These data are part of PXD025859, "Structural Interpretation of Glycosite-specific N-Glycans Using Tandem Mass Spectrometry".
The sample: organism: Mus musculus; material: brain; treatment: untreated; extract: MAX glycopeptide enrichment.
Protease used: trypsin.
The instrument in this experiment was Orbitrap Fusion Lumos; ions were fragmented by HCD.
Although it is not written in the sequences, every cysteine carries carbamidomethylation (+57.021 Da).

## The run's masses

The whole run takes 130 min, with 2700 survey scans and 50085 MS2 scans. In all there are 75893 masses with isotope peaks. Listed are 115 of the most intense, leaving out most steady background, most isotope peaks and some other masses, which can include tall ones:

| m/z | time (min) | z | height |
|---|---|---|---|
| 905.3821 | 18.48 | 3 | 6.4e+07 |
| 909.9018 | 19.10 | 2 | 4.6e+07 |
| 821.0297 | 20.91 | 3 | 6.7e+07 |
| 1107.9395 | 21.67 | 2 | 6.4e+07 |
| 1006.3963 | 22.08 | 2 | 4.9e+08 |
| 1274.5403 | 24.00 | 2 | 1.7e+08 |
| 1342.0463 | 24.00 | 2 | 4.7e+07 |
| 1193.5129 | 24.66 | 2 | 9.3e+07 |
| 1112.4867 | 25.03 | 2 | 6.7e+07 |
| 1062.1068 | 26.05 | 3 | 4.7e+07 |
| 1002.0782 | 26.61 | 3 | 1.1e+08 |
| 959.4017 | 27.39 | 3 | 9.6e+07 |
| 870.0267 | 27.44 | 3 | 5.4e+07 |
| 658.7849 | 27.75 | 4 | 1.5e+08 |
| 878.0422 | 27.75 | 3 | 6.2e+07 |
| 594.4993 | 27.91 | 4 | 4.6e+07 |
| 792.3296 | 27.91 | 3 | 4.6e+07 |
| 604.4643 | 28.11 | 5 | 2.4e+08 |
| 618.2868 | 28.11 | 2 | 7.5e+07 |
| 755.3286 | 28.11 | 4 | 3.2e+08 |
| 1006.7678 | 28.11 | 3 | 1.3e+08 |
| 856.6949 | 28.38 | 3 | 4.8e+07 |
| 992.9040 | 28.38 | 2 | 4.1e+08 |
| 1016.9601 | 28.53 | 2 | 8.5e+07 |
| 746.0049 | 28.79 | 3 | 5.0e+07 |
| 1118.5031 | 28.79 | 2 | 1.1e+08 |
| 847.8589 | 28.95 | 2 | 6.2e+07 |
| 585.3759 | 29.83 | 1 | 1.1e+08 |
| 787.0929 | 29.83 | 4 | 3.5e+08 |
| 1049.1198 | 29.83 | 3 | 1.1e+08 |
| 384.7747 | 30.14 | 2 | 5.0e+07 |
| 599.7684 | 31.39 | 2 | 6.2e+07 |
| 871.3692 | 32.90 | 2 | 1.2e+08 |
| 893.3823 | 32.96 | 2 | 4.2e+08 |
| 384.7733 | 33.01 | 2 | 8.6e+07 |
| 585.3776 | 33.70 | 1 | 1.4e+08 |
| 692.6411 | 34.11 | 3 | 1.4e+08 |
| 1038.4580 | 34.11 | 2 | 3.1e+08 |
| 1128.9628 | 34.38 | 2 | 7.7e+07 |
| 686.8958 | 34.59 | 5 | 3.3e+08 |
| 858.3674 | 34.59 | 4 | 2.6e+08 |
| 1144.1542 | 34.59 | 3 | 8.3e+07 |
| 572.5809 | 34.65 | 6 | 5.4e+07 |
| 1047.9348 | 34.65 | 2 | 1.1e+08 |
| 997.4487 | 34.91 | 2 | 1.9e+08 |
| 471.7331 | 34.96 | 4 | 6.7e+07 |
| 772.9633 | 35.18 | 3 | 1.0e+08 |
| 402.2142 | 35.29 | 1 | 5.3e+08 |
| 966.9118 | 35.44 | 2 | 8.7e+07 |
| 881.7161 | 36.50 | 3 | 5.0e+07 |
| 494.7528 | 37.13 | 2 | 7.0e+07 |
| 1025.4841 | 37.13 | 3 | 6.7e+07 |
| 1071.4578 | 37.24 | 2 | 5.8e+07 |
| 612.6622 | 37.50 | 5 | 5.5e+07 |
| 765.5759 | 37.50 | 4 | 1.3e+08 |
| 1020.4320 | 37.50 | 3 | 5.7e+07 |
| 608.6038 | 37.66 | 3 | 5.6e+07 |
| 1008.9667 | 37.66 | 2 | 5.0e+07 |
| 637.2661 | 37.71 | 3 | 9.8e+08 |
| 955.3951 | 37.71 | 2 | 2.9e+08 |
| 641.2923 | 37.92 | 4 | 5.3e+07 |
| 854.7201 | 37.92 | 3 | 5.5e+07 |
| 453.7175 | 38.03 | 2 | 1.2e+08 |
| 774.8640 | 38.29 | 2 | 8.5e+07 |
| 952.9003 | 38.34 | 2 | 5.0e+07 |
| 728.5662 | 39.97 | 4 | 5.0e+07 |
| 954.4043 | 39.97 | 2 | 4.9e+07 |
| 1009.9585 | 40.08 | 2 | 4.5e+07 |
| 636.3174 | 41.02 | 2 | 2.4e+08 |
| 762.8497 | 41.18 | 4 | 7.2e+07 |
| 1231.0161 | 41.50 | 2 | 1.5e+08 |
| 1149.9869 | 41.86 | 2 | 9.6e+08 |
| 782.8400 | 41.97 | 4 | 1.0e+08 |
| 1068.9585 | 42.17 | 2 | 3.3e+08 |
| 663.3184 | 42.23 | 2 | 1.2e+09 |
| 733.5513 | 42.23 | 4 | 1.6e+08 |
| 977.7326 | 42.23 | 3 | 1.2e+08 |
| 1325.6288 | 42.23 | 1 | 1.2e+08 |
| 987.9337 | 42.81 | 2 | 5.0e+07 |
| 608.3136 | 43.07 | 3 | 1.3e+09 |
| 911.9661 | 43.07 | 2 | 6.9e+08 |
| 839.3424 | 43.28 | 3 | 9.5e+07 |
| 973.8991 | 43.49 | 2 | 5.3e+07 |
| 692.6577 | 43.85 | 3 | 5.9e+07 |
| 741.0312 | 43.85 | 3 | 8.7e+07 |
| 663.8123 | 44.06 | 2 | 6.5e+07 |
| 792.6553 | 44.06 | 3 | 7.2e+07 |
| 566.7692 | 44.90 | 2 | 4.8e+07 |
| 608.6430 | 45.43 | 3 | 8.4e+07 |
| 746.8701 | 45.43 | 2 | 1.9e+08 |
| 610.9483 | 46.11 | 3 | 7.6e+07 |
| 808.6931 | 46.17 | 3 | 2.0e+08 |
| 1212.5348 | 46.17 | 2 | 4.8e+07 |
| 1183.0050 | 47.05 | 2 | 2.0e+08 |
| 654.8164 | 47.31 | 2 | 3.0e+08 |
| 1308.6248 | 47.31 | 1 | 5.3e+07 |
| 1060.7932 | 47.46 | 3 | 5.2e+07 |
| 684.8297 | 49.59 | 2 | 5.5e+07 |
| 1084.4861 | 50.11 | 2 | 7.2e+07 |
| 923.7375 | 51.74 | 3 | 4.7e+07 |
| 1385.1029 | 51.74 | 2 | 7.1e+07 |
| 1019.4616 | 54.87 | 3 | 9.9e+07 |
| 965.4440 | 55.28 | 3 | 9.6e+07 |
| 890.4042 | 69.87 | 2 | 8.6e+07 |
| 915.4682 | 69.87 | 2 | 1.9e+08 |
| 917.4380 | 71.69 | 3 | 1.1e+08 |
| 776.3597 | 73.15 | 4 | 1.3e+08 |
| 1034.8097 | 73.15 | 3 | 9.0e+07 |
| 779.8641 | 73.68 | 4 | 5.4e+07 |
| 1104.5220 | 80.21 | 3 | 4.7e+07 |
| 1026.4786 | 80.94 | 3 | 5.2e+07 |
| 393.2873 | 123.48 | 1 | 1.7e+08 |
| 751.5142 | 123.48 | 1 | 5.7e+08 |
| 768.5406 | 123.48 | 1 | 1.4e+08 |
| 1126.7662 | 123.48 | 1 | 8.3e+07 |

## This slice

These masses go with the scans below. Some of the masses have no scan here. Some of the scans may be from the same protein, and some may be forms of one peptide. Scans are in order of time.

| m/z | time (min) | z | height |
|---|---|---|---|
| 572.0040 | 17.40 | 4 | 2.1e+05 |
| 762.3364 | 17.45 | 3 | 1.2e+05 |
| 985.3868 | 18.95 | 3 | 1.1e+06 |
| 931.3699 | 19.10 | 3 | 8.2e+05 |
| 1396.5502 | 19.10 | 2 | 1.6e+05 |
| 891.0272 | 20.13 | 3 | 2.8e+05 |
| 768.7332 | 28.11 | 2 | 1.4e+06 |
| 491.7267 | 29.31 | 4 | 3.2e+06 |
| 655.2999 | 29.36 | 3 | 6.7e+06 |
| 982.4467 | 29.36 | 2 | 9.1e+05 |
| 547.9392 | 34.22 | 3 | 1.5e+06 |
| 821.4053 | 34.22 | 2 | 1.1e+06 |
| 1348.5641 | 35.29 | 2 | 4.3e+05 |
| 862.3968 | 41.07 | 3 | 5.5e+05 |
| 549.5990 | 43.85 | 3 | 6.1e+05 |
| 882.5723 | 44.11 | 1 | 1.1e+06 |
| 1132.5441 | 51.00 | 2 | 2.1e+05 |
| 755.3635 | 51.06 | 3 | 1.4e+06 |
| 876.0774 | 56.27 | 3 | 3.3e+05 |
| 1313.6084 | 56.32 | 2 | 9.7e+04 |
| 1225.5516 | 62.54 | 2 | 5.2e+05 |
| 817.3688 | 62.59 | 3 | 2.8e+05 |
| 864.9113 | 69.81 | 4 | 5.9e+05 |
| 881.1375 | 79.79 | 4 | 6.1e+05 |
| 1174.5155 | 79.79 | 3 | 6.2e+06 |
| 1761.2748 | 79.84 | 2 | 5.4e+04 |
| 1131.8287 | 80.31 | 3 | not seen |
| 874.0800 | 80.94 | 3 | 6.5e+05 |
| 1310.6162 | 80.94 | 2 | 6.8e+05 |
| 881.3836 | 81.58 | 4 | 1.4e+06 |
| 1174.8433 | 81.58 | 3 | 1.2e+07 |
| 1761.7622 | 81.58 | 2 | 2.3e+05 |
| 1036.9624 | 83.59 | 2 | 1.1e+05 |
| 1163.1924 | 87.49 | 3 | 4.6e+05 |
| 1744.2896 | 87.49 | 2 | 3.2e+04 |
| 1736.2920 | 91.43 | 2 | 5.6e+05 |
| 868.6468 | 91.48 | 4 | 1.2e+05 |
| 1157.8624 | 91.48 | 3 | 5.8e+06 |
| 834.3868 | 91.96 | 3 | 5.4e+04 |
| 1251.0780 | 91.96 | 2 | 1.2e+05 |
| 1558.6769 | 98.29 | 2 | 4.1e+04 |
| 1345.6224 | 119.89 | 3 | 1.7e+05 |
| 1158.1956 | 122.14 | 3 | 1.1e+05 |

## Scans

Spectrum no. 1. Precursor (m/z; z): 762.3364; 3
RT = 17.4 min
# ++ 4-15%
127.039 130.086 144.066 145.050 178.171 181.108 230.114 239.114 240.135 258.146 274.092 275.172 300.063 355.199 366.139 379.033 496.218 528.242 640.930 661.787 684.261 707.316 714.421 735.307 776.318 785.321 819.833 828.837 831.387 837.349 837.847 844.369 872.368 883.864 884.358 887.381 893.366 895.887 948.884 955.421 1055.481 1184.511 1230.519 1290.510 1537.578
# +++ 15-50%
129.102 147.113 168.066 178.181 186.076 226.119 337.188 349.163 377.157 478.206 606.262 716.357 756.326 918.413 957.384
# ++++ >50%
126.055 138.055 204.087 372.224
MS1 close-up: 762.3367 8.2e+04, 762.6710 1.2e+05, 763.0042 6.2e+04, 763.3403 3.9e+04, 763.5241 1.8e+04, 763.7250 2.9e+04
What each peak is:
372.224 y3
226.119 int PQ
377.157 b3
918.413 y8
129.102 y1-H2O
957.384 b16++
478.206 b4
756.326 precursor-H2O+++
349.163 a3
606.262 b5
147.113 y1
716.357 y6
948.884 b16-NH3++
1230.519 b10
735.307 b6
528.242 y9++
1055.481 y9
785.321 b13++
884.358 b15-NH3++
872.368 b7
895.887 y15-NH3++
258.146 y2-NH3
130.086 y1-NH3
883.864 b15-H2O++
496.218 int HTQE
828.837 b14++
776.318 b13-H2O++
355.199 y3-NH3
831.387 y7
844.369 a7
1184.511 y10
239.114 int HT
819.833 b14-H2O++
230.114 int TQ
275.172 y2
707.316 y12++
Proposed peptide: [Gln->pyro-Glu]-QQHTQEHTQEHSDSQEPQK
Certainty: confident, 99%

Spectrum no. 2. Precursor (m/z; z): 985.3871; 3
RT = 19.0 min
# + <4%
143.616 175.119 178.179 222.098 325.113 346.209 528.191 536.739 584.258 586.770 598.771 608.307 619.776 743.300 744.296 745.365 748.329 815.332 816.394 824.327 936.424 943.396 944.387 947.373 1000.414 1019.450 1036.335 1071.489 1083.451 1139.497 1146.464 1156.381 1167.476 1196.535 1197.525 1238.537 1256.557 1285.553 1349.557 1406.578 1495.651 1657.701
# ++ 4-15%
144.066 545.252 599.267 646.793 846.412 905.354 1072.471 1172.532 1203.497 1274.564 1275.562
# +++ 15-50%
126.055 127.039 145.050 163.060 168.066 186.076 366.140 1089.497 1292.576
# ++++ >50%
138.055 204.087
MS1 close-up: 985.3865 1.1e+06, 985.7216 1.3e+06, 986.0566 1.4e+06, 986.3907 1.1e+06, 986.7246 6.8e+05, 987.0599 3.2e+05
What each peak is:
204.087 ox HexNAc
138.055 ox HexNAc fragment
1292.576 Y1
1089.497 Y0
168.066 ox HexNAc-2H2O
186.076 ox HexNAc-H2O
366.140 ox HexHexNAc
646.793 Y1++
545.252 Y0++
144.066 ox HexNAc fragment
846.412 y8
745.365 y7
346.209 y4
1495.651 Y2
528.191 ox Hex2HexNAc
744.296 b6
815.332 b7
608.307 y6
943.396 b9
748.329 Y2++
1657.701 Y3
Proposed peptide: N[Glycan:HexNAc2Hex9]ETHFDAGAK
Certainty: probable, 90%

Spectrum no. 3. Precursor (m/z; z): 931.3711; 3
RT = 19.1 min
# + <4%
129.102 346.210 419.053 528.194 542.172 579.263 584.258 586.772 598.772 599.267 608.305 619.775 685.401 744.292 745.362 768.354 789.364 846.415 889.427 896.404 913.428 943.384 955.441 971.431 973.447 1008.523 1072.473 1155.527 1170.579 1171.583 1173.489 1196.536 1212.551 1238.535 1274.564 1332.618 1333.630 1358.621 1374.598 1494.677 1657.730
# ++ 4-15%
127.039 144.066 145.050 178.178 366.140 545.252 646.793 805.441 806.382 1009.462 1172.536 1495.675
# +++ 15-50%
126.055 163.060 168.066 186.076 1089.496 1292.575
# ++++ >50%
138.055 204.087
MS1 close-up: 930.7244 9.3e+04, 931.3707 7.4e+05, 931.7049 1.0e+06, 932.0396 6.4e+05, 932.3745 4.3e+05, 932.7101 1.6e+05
What each peak is:
204.087 ox HexNAc
138.055 ox HexNAc fragment
168.066 ox HexNAc-2H2O
1292.575 Y1
186.076 ox HexNAc-H2O
1089.496 Y0
366.140 ox HexHexNAc
144.066 ox HexNAc fragment
1495.675 Y2
646.793 Y1++
545.252 Y0++
846.415 y8
745.362 y7
346.210 y4
744.292 b6
1657.730 Y3
129.102 y1-H2O
943.384 b9
528.194 ox Hex2HexNAc
608.305 y6
Proposed peptide: NETHFDAGAK with an N-glycan of about 1703 Da, composition not settled
Certainty: probable, 90%

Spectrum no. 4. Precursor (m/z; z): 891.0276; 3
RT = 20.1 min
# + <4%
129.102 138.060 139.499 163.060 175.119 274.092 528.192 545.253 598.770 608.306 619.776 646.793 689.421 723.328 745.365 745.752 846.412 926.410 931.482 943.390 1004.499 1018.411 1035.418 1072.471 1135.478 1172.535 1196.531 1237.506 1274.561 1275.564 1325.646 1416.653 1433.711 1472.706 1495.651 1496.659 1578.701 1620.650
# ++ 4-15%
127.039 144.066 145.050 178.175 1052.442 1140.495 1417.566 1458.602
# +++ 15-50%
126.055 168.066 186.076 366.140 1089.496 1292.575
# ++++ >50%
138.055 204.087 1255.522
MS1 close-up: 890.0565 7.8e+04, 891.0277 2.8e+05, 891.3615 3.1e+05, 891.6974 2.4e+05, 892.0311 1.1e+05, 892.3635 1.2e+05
What each peak is:
138.055 ox HexNAc fragment
204.087 ox HexNAc
168.066 ox HexNAc-2H2O
186.076 ox HexNAc-H2O
1292.575 Y1
1089.496 Y0
366.140 ox HexHexNAc
144.066 ox HexNAc fragment
846.412 y8
528.192 ox Hex2HexNAc
129.102 y1-H2O
646.793 Y1++
745.365 y7
545.253 Y0++
1496.659 Y2 isotope
1495.651 Y2
943.390 b9
608.306 y6
Proposed peptide: N[Glycan:HexNAc3Hex6]ETHFDAGAK
Certainty: probable, 90%

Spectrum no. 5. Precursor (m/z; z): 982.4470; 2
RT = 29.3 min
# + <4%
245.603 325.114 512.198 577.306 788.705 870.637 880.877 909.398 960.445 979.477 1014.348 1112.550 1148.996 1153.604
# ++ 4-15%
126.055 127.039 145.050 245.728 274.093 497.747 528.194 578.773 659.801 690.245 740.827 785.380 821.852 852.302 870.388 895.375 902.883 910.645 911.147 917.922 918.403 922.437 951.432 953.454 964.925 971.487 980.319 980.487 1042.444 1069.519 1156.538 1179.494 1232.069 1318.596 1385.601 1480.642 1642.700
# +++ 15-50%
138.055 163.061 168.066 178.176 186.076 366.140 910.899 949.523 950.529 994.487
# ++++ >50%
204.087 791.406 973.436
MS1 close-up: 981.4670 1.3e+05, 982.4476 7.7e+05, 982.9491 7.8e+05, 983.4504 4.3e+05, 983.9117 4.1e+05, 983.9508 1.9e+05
What each peak is:
973.436 precursor-H2O++
578.773 b9++
1156.538 b9
1385.601 b11
785.380 b6
917.922 y16++
1042.444 y10
922.437 b7
895.375 y9
1179.494 y11
880.877 b15++
Proposed peptide: EREEQIHFSNDSNSSGK
Certainty: confident, 99%

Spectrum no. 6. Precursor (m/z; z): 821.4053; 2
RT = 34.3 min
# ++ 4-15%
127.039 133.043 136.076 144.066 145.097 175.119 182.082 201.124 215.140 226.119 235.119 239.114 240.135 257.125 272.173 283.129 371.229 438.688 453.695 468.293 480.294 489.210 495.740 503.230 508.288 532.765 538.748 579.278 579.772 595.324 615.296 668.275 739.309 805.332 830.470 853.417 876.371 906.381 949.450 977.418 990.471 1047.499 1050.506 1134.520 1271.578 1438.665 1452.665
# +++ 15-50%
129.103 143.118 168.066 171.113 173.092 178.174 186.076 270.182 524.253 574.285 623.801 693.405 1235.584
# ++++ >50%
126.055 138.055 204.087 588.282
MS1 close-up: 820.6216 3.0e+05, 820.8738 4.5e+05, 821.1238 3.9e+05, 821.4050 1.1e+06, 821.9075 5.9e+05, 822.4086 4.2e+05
What each peak is:
588.282 b12++
623.801 b13++
171.113 b2
143.118 a2
524.253 b11++
270.182 b3
853.417 b9
283.129 y2
136.076 imm. Y
1047.499 b11
480.294 a5
1134.520 y11
579.772 b12-NH3++
990.471 b10
257.125 int GQA
495.740 b10++
1271.578 y12
371.229 b4
508.288 b5
579.278 b12-H2O++
595.324 b6
182.082 y1
Proposed peptide: AVVTHSSGNHGQALTY
Certainty: confident, 99%

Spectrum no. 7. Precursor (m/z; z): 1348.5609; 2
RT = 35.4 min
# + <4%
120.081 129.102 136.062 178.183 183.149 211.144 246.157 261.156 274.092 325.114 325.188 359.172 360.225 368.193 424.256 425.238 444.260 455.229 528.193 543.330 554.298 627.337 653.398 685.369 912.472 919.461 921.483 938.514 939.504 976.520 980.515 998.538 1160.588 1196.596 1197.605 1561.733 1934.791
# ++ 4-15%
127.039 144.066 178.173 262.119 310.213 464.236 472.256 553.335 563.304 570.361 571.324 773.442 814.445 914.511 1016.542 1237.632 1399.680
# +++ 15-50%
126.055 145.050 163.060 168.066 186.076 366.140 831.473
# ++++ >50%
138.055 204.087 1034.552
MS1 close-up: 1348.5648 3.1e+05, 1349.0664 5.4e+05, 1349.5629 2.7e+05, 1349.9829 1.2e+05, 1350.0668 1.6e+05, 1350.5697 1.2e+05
What each peak is:
204.087 ox HexNAc
1034.552 Y1
138.055 ox HexNAc fragment
831.473 Y0
168.066 ox HexNAc-2H2O
186.076 ox HexNAc-H2O
366.140 ox HexHexNAc
1237.632 Y2
570.361 y5
472.256 b4
262.119 b2
553.335 y5-NH3
571.324 b5
1399.680 Y3
144.066 ox HexNAc fragment
310.213 int PIV
554.298 b5-NH3
261.156 y2
444.260 a4
183.149 int PI-CO
359.172 b3
360.225 y3
211.144 int PI
129.102 y1-H2O
1561.733 Y4
424.256 int NPIV
120.081 imm. F
325.188 int NPI
528.193 ox Hex2HexNAc
543.330 a5
685.369 b6
455.229 b4-NH3
Proposed peptide: FNPIVN[Glycan:HexNAc2Hex9]K
Certainty: probable, 90%

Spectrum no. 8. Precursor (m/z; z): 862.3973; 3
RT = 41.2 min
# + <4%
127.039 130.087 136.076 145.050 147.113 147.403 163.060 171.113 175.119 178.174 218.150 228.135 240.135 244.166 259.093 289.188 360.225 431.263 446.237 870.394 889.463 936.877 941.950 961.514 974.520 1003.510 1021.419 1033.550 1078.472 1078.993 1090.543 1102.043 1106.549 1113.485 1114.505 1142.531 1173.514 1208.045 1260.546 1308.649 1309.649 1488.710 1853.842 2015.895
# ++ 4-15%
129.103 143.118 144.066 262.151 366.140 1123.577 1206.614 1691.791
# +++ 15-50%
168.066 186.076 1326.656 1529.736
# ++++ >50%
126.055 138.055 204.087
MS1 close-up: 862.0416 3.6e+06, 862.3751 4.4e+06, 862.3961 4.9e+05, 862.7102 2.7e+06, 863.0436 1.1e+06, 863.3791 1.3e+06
What each peak is:
143.118 a2
129.103 y1-H2O
147.113 y1
218.150 y2
1090.543 y11
171.113 b2
289.188 y3
360.225 y4
130.087 y1-NH3
1021.419 b21++
889.463 y9
1003.510 y10
228.135 b3
431.263 y5
941.950 y19++
1208.045 y25++
1113.485 b23++
Proposed peptide: GLGDSGSEGHSSLSSHSNSEELAAAAK
Certainty: probable, 90%

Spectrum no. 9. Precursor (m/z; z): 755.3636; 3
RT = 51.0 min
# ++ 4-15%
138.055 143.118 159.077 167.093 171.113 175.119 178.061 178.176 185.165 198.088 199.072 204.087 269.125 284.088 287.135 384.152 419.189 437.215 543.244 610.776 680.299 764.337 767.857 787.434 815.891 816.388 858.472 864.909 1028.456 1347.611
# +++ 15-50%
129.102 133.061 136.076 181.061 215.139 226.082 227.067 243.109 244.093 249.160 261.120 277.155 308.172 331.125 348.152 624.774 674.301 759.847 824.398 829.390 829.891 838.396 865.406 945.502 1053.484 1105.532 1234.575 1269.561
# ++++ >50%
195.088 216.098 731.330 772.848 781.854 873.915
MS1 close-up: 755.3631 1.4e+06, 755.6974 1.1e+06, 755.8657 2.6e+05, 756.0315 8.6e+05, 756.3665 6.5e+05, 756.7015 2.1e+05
What each peak is:
781.854 b15++
772.848 b15-H2O++
873.915 b17++
216.098 int NT
195.088 b2
731.330 b14++
244.093 y2-NH3
243.109 y2-H2O
838.396 b16++
136.076 imm. Y
308.172 b3
261.120 y2
829.891 b16-NH3++
331.125 y3-NH3
865.406 b17-NH3++
624.774 b12++
348.152 y3
829.390 b16-H2O++
133.061 y1
215.139 int TL
171.113 int AV
437.215 b4
167.093 a2
198.088 int NT-H2O
680.299 b6
864.909 b17-H2O++
419.189 y4
1028.456 b10
159.077 int AS
1347.611 b13
543.244 b11++
287.135 int ASQ
269.125 int ASQ-H2O
143.118 int AV-CO
Proposed peptide: GHLENEGGPHGYVNTLAVASQN
Certainty: confident, 99%

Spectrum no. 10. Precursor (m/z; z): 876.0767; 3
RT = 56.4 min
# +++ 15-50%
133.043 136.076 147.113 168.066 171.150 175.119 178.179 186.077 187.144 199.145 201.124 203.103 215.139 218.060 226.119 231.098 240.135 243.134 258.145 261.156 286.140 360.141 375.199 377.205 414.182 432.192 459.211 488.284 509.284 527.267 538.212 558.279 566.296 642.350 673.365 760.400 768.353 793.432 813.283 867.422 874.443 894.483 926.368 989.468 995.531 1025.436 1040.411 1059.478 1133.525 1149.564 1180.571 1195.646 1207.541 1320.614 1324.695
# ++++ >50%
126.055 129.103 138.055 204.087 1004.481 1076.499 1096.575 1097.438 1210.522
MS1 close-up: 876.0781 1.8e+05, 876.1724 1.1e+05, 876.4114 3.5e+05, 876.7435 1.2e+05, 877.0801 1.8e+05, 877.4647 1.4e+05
What each peak is:
129.103 y1-H2O
1076.499 y10
1207.541 y11
375.199 y3
240.135 b2-H2O
488.284 y4
147.113 y1
874.443 y8
673.365 y6
261.156 y2
989.468 y9
258.145 b2
642.350 b6
760.400 y7
133.043 imm. C(cam)
286.140 int N[Deamidated]GL
1320.614 b13
1059.478 y10-NH3
Proposed peptide: EKN[Deamidated]GLVSSCSVTGVMSDNSGQLNNK
Certainty: probable, 90%

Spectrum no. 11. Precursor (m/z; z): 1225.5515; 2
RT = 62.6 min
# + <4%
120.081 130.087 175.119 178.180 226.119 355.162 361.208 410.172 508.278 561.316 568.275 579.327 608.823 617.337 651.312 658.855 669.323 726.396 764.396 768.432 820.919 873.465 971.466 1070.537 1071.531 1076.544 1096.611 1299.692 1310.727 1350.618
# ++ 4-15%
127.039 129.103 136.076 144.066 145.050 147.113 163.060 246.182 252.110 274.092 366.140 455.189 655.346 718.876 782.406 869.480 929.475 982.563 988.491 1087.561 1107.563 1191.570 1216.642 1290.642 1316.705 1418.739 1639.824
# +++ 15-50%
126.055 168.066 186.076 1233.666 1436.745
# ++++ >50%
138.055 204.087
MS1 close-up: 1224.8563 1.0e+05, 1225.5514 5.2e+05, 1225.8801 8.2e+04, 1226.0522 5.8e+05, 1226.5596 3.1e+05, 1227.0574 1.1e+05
What each peak is:
138.055 ox HexNAc fragment
204.087 ox HexNAc
1436.745 Y1
168.066 ox HexNAc-2H2O
186.076 ox HexNAc-H2O
1233.666 Y0
366.140 ox HexHexNAc
718.876 Y1++
246.182 y2
144.066 ox HexNAc fragment
982.563 y8
655.346 y5
869.480 y7
129.103 y1-H2O
988.491 b8
147.113 y1
252.110 b2
1639.824 Y2
1087.561 b9
617.337 Y0++
726.396 b6
971.466 b8-NH3
1096.611 y9
768.432 y6
508.278 y4
1071.531 b9-NH3 isotope
120.081 imm. F
130.087 y1-NH3
873.465 b7
1070.537 b9-NH3
579.327 b5
361.208 y3
410.172 int FFD
561.316 b5-H2O
Proposed peptide: HNLTIFFDVK plus an N-glycan near 1216 Da; its composition is open
Certainty: probable, 90%

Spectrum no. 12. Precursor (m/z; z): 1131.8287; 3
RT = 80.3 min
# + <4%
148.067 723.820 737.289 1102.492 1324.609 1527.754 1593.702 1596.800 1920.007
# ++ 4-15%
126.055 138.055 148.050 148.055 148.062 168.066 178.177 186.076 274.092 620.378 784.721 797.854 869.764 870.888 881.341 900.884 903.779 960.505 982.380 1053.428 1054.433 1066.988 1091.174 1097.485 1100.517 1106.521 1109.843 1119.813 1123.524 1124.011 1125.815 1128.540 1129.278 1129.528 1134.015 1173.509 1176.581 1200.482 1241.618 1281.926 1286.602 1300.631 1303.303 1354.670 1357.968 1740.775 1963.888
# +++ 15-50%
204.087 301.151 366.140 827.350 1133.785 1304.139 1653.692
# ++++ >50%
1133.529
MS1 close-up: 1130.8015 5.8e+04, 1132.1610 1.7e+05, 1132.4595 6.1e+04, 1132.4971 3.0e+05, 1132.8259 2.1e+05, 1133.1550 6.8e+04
What each peak is:
827.350 y16++
1653.692 y16
1286.602 b12
1054.433 y19++
1740.775 b15
1053.428 y10
1125.815 precursor-H2O+++
881.341 y8
900.884 y17++
1097.485 b20++
1173.509 b11
870.888 b15++
737.289 y6
1593.702 b14
723.820 b13++
Proposed peptide: TFTGHESDINAICFFPNGNAFATGSDDATCR
Certainty: probable, 90%

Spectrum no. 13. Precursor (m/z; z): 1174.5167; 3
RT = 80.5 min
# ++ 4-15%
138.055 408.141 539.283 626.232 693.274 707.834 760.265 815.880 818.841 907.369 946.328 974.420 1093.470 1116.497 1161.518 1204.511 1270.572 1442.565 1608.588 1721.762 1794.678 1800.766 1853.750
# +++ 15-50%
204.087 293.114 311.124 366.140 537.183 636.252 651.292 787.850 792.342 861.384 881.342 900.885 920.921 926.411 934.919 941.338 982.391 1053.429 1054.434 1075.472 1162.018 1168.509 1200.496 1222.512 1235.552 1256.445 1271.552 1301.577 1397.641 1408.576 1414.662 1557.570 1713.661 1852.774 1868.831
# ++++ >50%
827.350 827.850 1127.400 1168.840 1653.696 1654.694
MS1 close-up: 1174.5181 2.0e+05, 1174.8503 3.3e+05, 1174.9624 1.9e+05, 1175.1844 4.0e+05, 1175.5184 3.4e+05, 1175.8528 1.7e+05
Compared with scan 12, the neutral mass is about 128.06 Da heavier. Shared peaks include scan 12's y8, y10, y16, y16++, y17++ and y19++. Shifted by that mass, divided by the ion's charge: scan 12's b11 to 1301.577 (b12 here), b12 to 1414.662 (b13 here), b13++ to 787.850 (b14++ here), b14 to 1721.762 (b15 here), b15 to 1868.831 (b16 here).
What each peak is:
827.850 y16++ isotope
1654.694 y16 isotope
827.350 y16++
1653.696 y16
1168.840 precursor-NH3+++
1054.434 y19++
1414.662 b13
934.919 b16++
1053.429 y10
982.391 y9
881.342 y8
1868.831 b16
1200.496 y11
900.885 y17++
861.384 b15++
1162.018 b21++ isotope
787.850 b14++
1168.509 precursor-H2O+++
651.292 b12++
1397.641 b13-NH3
926.411 b16-NH3++
1301.577 b12
1721.762 b15
1161.518 b21++
1800.766 y17
1270.572 b23++
707.834 b13++
1116.497 b10
818.841 y16-NH3++
974.420 y18++
Proposed peptide: QTFTGHESDINAICFFPNGNAFATGSDDATCR
Certainty: probable, 90%

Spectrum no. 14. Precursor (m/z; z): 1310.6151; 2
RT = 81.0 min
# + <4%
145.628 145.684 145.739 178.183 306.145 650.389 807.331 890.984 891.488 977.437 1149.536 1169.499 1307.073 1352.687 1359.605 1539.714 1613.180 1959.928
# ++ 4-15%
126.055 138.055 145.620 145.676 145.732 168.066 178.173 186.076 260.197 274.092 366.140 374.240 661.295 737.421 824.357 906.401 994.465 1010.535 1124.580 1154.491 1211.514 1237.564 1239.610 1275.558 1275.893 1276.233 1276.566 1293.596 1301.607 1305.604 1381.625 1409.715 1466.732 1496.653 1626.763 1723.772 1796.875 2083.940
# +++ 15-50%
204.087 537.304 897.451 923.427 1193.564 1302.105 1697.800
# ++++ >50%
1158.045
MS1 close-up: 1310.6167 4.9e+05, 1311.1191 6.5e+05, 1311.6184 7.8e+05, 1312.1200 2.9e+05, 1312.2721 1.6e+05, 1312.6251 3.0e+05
What each peak is:
1158.045 y21++
1193.564 y22++
923.427 b9
1697.800 y15
1302.105 precursor-NH3++
537.304 y4
897.451 y7
1626.763 y14
1466.732 y13
994.465 b10
1154.491 b11
374.240 y3
1301.607 precursor-H2O++
1124.580 y9
1796.875 y16
1239.610 y10
824.357 b8
737.421 y6
1723.772 b17
1381.625 b14
906.401 b9-NH3
1496.653 b15
2083.940 b20
661.295 b7
1409.715 y12
260.197 y2
1010.535 y8
1211.514 b12
1959.928 y17
807.331 b8-NH3
1352.687 y11
306.145 b3
1149.536 y21-NH3++
650.389 y5
977.437 b10-NH3
Proposed peptide: AYAPSGNYVACGGLDNICSIYNLK
Certainty: confident, 99%

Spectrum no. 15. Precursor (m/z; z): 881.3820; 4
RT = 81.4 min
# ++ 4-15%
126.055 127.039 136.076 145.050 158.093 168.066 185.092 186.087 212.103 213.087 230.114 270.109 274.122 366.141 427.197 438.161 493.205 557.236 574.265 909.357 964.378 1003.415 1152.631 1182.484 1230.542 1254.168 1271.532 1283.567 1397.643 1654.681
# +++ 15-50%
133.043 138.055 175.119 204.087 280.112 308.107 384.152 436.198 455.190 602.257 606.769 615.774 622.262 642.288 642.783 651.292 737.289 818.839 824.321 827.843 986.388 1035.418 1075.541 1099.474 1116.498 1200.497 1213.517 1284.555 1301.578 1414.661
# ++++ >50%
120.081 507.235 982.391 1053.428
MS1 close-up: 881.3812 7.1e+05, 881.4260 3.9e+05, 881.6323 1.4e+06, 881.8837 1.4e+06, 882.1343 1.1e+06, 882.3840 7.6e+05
Compared with scan 13, this peptide measures about 0.97 Da heavier. Recurring here: that scan's b10, b12, b12++, b13, y9, y10 and y11. Moved by the same mass, divided by the ion's charge: that scan's y16 to 1654.681, y16++ to 827.843.
What each peak is:
982.391 y9
120.081 imm. F
1053.428 y10
507.235 y4
622.262 y5
455.190 int PN[Deamidated]GNA
1200.497 y11
824.321 y7
642.783 b12-NH3++
651.292 b12++
384.152 int PN[Deamidated]GN
615.774 b11++
986.388 b9-NH3
1301.578 b12
1284.555 b12-NH3
606.769 b11-H2O++
642.288 b12-H2O++
280.112 int CF-CO
308.107 int CF
737.289 y6
1035.418 y10-H2O
1116.498 b10
827.843 y16++
602.257 int PN[Deamidated]GNAF
1099.474 b10-NH3
133.043 imm. C(cam)
1414.661 b13
175.119 y1
1213.517 b11-NH3
436.198 y3
818.839 y16-H2O++
1397.643 b13-NH3
213.087 b2-NH3
1003.415 b9
1654.681 y16
1182.484 y11-H2O
493.205 b9-H2O++
1230.542 b11
270.109 int PN[Deamidated]G
964.378 y9-H2O
1271.532 y12
274.122 int IC
158.093 y1-NH3
230.114 b2
212.103 b2-H2O
1283.567 b12-H2O
186.087 int NA
Proposed peptide: QTFTGHESDINAICFFPN[Deamidated]GNAFATGSDDATCR
Certainty: probable, 85%
Lower-ranked matches: QTFTGHESDINAICFFPNGN[Deamidated]AFATGSDDATCR - unlikely, 10%
Positional isomers that this scan does not fully resolve.

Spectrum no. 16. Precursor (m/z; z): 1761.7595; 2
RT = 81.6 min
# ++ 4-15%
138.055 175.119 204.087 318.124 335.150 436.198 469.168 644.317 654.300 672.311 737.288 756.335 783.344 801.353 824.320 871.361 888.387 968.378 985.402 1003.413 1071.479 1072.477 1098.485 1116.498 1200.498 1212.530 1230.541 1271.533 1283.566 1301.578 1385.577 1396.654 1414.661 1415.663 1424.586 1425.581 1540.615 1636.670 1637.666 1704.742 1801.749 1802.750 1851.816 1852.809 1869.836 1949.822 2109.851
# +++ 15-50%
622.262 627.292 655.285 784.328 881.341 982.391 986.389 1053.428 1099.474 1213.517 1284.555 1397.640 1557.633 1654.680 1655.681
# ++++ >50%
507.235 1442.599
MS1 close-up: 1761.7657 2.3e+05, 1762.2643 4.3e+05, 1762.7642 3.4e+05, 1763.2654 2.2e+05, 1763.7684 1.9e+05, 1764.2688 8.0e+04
The same neutral mass as scan 15, in a different charge state and at about the same time. The peaks in common include scan 15's y5, y6, y7, y9, y10, y11, y12 and y16.
What each peak is:
1442.599 y14
507.235 y4
1655.681 y16 isotope
622.262 y5
986.389 b9-NH3
1654.680 y16
1284.555 b12-NH3
784.328 b7-NH3
1557.633 y15
1213.517 b11-NH3
655.285 b6-NH3
982.391 y9
1053.428 y10
1099.474 b10-NH3
881.341 y8
1397.640 b13-NH3
1637.666 y16-NH3
1003.413 b9
985.402 b9-H2O
1200.498 y11
801.353 b7
175.119 y1
1301.578 b12
1271.533 y12
1116.498 b10
672.311 b6
1636.670 y16-H2O
1415.663 b13 isotope
871.361 b8-NH3
1414.661 b13
1425.581 y14-NH3
783.344 b7-H2O
1852.809 b16-NH3 isotope
1230.541 b11
1802.750 y17 isotope
888.387 b8
654.300 b6-H2O
1283.566 b12-H2O
1385.577 y13
644.317 a6
335.150 y2
1851.816 b16-NH3
824.320 y7
436.198 y3
1704.742 b15-NH3
1212.530 b11-H2O
737.288 y6
1098.485 b10-H2O
1424.586 y14-H2O
469.168 int HESD
318.124 y2-NH3
1396.654 b13-H2O
1801.749 y17
Proposed peptide: QTFTGHESDINAICFFPN[Deamidated]GNAFATGSDDATCR
Certainty: confident, 99%

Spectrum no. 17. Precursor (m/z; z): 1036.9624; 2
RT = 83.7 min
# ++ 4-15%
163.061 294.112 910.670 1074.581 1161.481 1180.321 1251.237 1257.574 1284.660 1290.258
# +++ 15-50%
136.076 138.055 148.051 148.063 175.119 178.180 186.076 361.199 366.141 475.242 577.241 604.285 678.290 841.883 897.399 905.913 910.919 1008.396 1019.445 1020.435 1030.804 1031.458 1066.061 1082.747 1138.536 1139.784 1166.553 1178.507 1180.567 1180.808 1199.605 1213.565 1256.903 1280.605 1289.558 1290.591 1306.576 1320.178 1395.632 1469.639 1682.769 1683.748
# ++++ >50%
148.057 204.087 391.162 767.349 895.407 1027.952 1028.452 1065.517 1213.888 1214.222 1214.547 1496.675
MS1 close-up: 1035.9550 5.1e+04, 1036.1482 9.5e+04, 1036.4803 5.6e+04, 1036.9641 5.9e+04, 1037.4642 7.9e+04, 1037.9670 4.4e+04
What each peak is:
1028.452 precursor-NH3++
1027.952 precursor-H2O++
767.349 y5
1065.517 y8
1496.675 y12
391.162 b3
895.407 y6
1395.632 y11
604.285 y4
841.883 y13++
1166.553 y9
1280.605 y10
577.241 b4
475.242 y3
1682.769 y13
175.119 y1
678.290 b5
905.913 y14++
1178.507 b10
1306.576 b11
136.076 imm. Y
897.399 y14-NH3++
361.199 y2
1289.558 b11-NH3
1469.639 b12
1161.481 b10-NH3
Proposed peptide: DFQWTDNTGLQYENWR
Certainty: confident, 99%

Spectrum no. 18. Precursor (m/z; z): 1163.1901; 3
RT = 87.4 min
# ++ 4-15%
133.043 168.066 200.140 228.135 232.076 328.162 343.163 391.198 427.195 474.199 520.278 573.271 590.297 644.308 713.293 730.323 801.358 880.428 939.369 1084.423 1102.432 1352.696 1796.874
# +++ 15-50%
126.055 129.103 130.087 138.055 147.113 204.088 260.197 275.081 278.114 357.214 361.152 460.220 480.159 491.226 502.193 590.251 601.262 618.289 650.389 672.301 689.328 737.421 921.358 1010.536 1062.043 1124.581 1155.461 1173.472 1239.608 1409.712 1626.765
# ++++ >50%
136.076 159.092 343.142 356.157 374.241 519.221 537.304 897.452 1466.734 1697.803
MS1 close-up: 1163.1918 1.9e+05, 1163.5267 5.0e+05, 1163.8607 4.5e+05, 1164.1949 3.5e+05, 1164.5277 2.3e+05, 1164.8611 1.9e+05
Relative to scan 14, this peptide measures about 867.33 Da heavier. Recurring here: that scan's y9, y10, y11, y12, y13, y14, y15 and y16. Shifted by that mass: that scan's b3 to 1173.472 (b10 here).
What each peak is:
537.304 y4
897.452 y7
136.076 imm. Y
519.221 int PSGNY
1697.803 y15
356.157 int PSGN
343.142 b3-H2O
374.241 y3
159.092 imm. W
1466.734 y13
737.421 y6
1239.608 y10
361.152 b3
1124.581 y9
618.289 int PSGNYV
260.197 y2
1626.765 y14
147.113 y1
278.114 int NY
460.220 b4
1010.536 y8
650.389 y5
1173.472 b10
1155.461 b10-H2O
1409.712 y12
130.087 y1-NH3
129.103 y1-H2O
357.214 y3-NH3
275.081 int CGG
480.159 int M[Oxidation]TCA
921.358 b8-H2O
391.198 int IYN
133.043 imm. C(cam)
200.140 int NI-CO
1084.423 b9-H2O
1796.874 y16
343.163 int LDN
939.369 b8
1352.696 y11
520.278 y4-NH3
232.076 int CA
644.308 b6-CH4SO
1102.432 b9
228.135 int NI
880.428 y7-NH3
Proposed peptide: SSWVM[Oxidation]TCAYAPSGNYVACGGLDNICSIYNLK
Certainty: confident, 99%

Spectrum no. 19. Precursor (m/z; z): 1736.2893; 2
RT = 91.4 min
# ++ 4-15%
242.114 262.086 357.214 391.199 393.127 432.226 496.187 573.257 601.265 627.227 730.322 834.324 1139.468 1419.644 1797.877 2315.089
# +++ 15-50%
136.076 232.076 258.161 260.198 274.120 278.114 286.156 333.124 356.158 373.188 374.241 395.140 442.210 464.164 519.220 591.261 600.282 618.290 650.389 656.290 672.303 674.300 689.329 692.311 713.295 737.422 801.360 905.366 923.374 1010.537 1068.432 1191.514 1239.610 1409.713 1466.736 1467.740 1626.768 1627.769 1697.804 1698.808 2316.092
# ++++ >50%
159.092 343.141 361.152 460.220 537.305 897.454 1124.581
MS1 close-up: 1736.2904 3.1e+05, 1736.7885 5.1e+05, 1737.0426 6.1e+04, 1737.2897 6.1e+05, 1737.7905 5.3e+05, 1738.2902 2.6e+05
Compared with scan 18, the neutral mass is about 15.98 Da lighter. The peaks in common include scan 18's y7, y8, y9, y10, y12, y13, y14 and y15. Shifted by that mass: scan 18's b8 to 923.374.
What each peak is:
343.141 b3-H2O
537.305 y4
361.152 b3
159.092 imm. W
897.454 y7
460.220 b4
1124.581 y9
374.241 y3
1698.808 y15 isotope
737.422 y6
1697.804 y15
1467.740 y13 isotope
1466.736 y13
1627.769 y14 isotope
395.140 int CAY
618.290 int PSGNYV
2316.092 y21 isotope
519.220 int PSGNY
278.114 int NY
333.124 int TCA
674.300 b6-H2O
905.366 b8-H2O
1239.610 y10
464.164 int MTCA
1626.768 y14
591.261 b5
442.210 b4-H2O
1010.537 y8
650.389 y5
260.198 y2
356.158 int PSGN
373.188 int SWV
923.374 b8
1068.432 b9-H2O
232.076 int CA
1409.713 y12
136.076 imm. Y
258.161 int WV-CO
286.156 int WV
692.311 b6
274.120 int SW
357.214 y3-NH3
393.127 int MTC
496.187 int TCAY
834.324 b7-H2O
432.226 a4
242.114 int PSG
391.199 int IYN
262.086 int TC
1139.468 b10-H2O
2315.089 y21
Proposed peptide: SSWVMTCAYAPSGNYVACGGLDNICSIYNLK
Certainty: confident, 99%

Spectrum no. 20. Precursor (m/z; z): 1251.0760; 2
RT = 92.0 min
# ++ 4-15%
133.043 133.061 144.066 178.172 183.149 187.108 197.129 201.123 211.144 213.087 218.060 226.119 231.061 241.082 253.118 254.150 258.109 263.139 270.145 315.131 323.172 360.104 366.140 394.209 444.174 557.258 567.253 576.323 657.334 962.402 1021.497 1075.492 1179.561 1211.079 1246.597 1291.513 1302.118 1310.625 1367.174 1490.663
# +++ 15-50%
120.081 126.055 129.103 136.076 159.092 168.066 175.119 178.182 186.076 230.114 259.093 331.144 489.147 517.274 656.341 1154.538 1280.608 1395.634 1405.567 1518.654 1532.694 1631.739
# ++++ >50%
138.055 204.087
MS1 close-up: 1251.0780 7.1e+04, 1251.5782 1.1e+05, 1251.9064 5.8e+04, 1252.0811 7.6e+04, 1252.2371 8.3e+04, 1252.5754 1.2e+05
What each peak is:
1518.654 b13
1405.567 b12
1631.739 b14
1532.694 y14-NH3
136.076 imm. Y
120.081 imm. F
253.118 y2
444.174 b4
1490.663 a13
557.258 b5
1075.492 b19++
1291.513 b11
133.043 imm. C(cam)
315.131 b3
Proposed peptide: ADQELMTYSHDNIICGITSVSF
Certainty: probable, 90%

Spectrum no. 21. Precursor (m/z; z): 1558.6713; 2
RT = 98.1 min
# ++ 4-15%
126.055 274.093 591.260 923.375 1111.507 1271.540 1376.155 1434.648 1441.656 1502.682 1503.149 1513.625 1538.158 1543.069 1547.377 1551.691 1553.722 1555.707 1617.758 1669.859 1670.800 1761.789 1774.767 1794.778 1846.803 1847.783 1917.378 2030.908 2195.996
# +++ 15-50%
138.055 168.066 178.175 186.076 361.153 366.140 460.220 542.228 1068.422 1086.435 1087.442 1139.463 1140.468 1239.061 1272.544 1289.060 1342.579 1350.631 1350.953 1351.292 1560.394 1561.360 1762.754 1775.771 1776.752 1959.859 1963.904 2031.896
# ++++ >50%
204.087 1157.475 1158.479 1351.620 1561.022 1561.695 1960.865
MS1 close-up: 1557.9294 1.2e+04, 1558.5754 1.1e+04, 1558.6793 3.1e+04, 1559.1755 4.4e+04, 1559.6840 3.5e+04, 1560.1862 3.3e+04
Relative to scan 19, the neutral mass is about 355.24 Da lighter. Shared peaks include scan 19's b3, b4, b5 and b8. Shifted by that mass: that scan's y7 to 542.228 (y4 here), y13 to 1111.507 (y10 here), y14 to 1271.540 (y11 here), y15 to 1342.579 (y12 here), y21 to 1959.859 (y18 here).
What each peak is:
1158.479 b10 isotope
1157.475 b10
1140.468 b10-H2O isotope
1087.442 b9 isotope
1959.859 y18
1139.463 b10-H2O
1086.435 b9
1775.771 y16
1342.579 y12
542.228 y4
460.220 b4
361.153 b3
1272.544 y11 isotope
1068.422 b9-H2O
2030.908 y19
1111.507 y10
1271.540 y11
1441.656 y13
923.375 b8
1774.767 b16
591.260 b5
Proposed peptide: SSWVMTCAYAPSGNYVACGGLDNICSIY
Certainty: probable, 90%

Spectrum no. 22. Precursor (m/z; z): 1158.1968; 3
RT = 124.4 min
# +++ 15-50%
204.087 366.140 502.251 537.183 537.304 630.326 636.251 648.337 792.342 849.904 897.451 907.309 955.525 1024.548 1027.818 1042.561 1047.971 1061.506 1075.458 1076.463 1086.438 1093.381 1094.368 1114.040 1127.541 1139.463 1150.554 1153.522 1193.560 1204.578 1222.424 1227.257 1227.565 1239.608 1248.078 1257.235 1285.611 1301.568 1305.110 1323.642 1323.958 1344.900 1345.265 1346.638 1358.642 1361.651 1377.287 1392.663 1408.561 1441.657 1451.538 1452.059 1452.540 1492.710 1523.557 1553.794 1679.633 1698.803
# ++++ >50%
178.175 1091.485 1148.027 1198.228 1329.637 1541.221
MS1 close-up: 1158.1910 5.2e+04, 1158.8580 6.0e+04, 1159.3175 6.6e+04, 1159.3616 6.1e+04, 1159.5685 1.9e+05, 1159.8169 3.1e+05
What each peak is:
1193.560 y22++
1139.463 b10-H2O
537.304 y4
1086.438 b9
897.451 y7
1239.608 y10
Proposed peptide: SSWVMTCAYAPSGNYVACGGLDNICSIYNLK as its M+1 isotope
Certainty: possible, 50%

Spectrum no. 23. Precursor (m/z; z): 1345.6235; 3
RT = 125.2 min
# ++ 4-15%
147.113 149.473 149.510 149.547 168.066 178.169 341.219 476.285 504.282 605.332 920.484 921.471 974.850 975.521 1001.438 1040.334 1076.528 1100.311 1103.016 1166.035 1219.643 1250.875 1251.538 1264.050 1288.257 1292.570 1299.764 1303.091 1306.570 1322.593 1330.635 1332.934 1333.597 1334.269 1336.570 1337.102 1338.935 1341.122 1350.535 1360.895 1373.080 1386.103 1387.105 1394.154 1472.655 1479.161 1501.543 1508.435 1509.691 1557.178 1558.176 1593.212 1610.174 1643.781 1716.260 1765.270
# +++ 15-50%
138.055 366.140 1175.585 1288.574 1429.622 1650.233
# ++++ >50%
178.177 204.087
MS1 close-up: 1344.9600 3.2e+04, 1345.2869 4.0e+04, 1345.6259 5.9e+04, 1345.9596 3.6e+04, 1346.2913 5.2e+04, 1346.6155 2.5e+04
What each peak is: nothing assigned
Proposed peptide: no confident match

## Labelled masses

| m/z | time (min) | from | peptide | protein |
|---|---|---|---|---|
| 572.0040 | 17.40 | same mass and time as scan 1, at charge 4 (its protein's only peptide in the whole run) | [Gln->pyro-Glu]-QQHTQEHTQEHSDSQEPQK | Pex26 (rests on one peptide) |
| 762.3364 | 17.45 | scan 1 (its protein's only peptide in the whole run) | [Gln->pyro-Glu]-QQHTQEHTQEHSDSQEPQK | Pex26 (rests on one peptide) |
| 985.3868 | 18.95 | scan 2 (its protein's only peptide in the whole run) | N[Glycan:HexNAc2Hex9]ETHFDAGAK | Ace (rests on one peptide) |
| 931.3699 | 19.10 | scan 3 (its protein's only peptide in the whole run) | NETHFDAGAK carrying about 1703 Da of N-glycan of unsettled composition | Ace (rests on one peptide) |
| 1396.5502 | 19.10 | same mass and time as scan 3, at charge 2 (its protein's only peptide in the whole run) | NETHFDAGAK with an N-glycan of about 1703 Da, composition not settled | Ace (rests on one peptide) |
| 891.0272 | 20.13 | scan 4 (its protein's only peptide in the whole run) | N[Glycan:HexNAc3Hex6]ETHFDAGAK | Ace (rests on one peptide) |
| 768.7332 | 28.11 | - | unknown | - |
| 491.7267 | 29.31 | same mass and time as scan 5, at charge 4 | EREEQIHFSNDSNSSGK | Map4 (or a close relative) |
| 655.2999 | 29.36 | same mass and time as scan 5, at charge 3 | EREEQIHFSNDSNSSGK | Map4 (or a close relative) |
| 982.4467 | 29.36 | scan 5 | EREEQIHFSNDSNSSGK | Map4 (or a close relative) |
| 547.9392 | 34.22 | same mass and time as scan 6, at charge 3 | AVVTHSSGNHGQALTY | Srr |
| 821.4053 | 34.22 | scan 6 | AVVTHSSGNHGQALTY | Srr |
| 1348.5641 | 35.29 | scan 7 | FNPIVN[Glycan:HexNAc2Hex9]K | Kcnc1 |
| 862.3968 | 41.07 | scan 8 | GLGDSGSEGHSSLSSHSNSEELAAAAK | Dab2ip |
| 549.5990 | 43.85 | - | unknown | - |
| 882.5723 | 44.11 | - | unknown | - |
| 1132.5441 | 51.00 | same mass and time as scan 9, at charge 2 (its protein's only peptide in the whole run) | GHLENEGGPHGYVNTLAVASQN | Tmem121b (rests on one peptide) |
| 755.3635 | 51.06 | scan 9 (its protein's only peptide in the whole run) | GHLENEGGPHGYVNTLAVASQN | Tmem121b (rests on one peptide) |
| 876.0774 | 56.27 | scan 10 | EKN[Deamidated]GLVSSCSVTGVMSDNSGQLNNK | Map4 (or a close relative) |
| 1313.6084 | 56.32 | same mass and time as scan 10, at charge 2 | EKN[Deamidated]GLVSSCSVTGVMSDNSGQLNNK | Map4 (or a close relative) |
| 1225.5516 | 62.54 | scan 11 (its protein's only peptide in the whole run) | HNLTIFFDVK plus an N-glycan near 1216 Da; its composition is open | Gde1 (rests on one peptide) |
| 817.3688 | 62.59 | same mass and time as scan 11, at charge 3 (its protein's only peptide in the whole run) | HNLTIFFDVK carrying about 1216 Da of N-glycan of unsettled composition | Gde1 (rests on one peptide) |
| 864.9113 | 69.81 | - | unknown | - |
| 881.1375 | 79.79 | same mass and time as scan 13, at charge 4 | QTFTGHESDINAICFFPNGNAFATGSDDATCR | Gnb1 |
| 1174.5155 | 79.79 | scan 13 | QTFTGHESDINAICFFPNGNAFATGSDDATCR | Gnb1 |
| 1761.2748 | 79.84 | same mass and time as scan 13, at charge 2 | QTFTGHESDINAICFFPNGNAFATGSDDATCR | Gnb1 |
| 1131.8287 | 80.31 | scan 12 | TFTGHESDINAICFFPNGNAFATGSDDATCR | Gnb1 |
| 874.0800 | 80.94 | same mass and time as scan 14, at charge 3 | AYAPSGNYVACGGLDNICSIYNLK | Gnb1 (or a close relative) |
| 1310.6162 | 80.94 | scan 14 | AYAPSGNYVACGGLDNICSIYNLK | Gnb1 (or a close relative) |
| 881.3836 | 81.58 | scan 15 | QTFTGHESDINAICFFPN[Deamidated]GNAFATGSDDATCR (site uncertain) | Gnb1 |
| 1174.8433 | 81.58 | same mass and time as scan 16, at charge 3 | QTFTGHESDINAICFFPN[Deamidated]GNAFATGSDDATCR | Gnb1 |
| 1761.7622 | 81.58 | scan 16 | QTFTGHESDINAICFFPN[Deamidated]GNAFATGSDDATCR | Gnb1 |
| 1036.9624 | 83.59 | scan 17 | DFQWTDNTGLQYENWR | Ncan |
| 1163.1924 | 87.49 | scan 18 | SSWVM[Oxidation]TCAYAPSGNYVACGGLDNICSIYNLK | Gnb1 (or a close relative) |
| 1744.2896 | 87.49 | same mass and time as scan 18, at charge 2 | SSWVM[Oxidation]TCAYAPSGNYVACGGLDNICSIYNLK | Gnb1 (or a close relative) |
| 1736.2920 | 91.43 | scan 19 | SSWVMTCAYAPSGNYVACGGLDNICSIYNLK | Gnb1 (or a close relative) |
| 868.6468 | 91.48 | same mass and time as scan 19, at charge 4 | SSWVMTCAYAPSGNYVACGGLDNICSIYNLK | Gnb1 (or a close relative) |
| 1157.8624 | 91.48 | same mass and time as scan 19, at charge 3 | SSWVMTCAYAPSGNYVACGGLDNICSIYNLK | Gnb1 (or a close relative) |
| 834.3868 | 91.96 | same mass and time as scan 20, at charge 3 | ADQELMTYSHDNIICGITSVSF | Gnb1 |
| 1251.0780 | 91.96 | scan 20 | ADQELMTYSHDNIICGITSVSF | Gnb1 |
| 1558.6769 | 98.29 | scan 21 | SSWVMTCAYAPSGNYVACGGLDNICSIY | Gnb1 (or a close relative) |
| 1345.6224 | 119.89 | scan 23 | unknown | - |
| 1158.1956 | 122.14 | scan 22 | SSWVMTCAYAPSGNYVACGGLDNICSIYNLK as its M+1 isotope (uncertain) | Gnb1 (or a close relative), if the peptide is right |

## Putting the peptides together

- Scans 5 and 10: 2 peptides of Isoform 4 of Microtubule-associated protein 4 (Map4, P27546-4). These scans cover residues 205-229 and 391-407 of its 902 residues. Each could also come from a close relative.
- Scans 12, 13, 14, 15, 16, 18, 19, 20 and 21: 6 peptides of Guanine nucleotide-binding protein G(I)/G(S)/G(T) subunit beta-1 (Gnb1, P62874). These scans cover residues 97-127, 220-251 and 257-278 of its 340 residues. 3 of the peptides could also come from a close relative. Scan 22 may belong here too.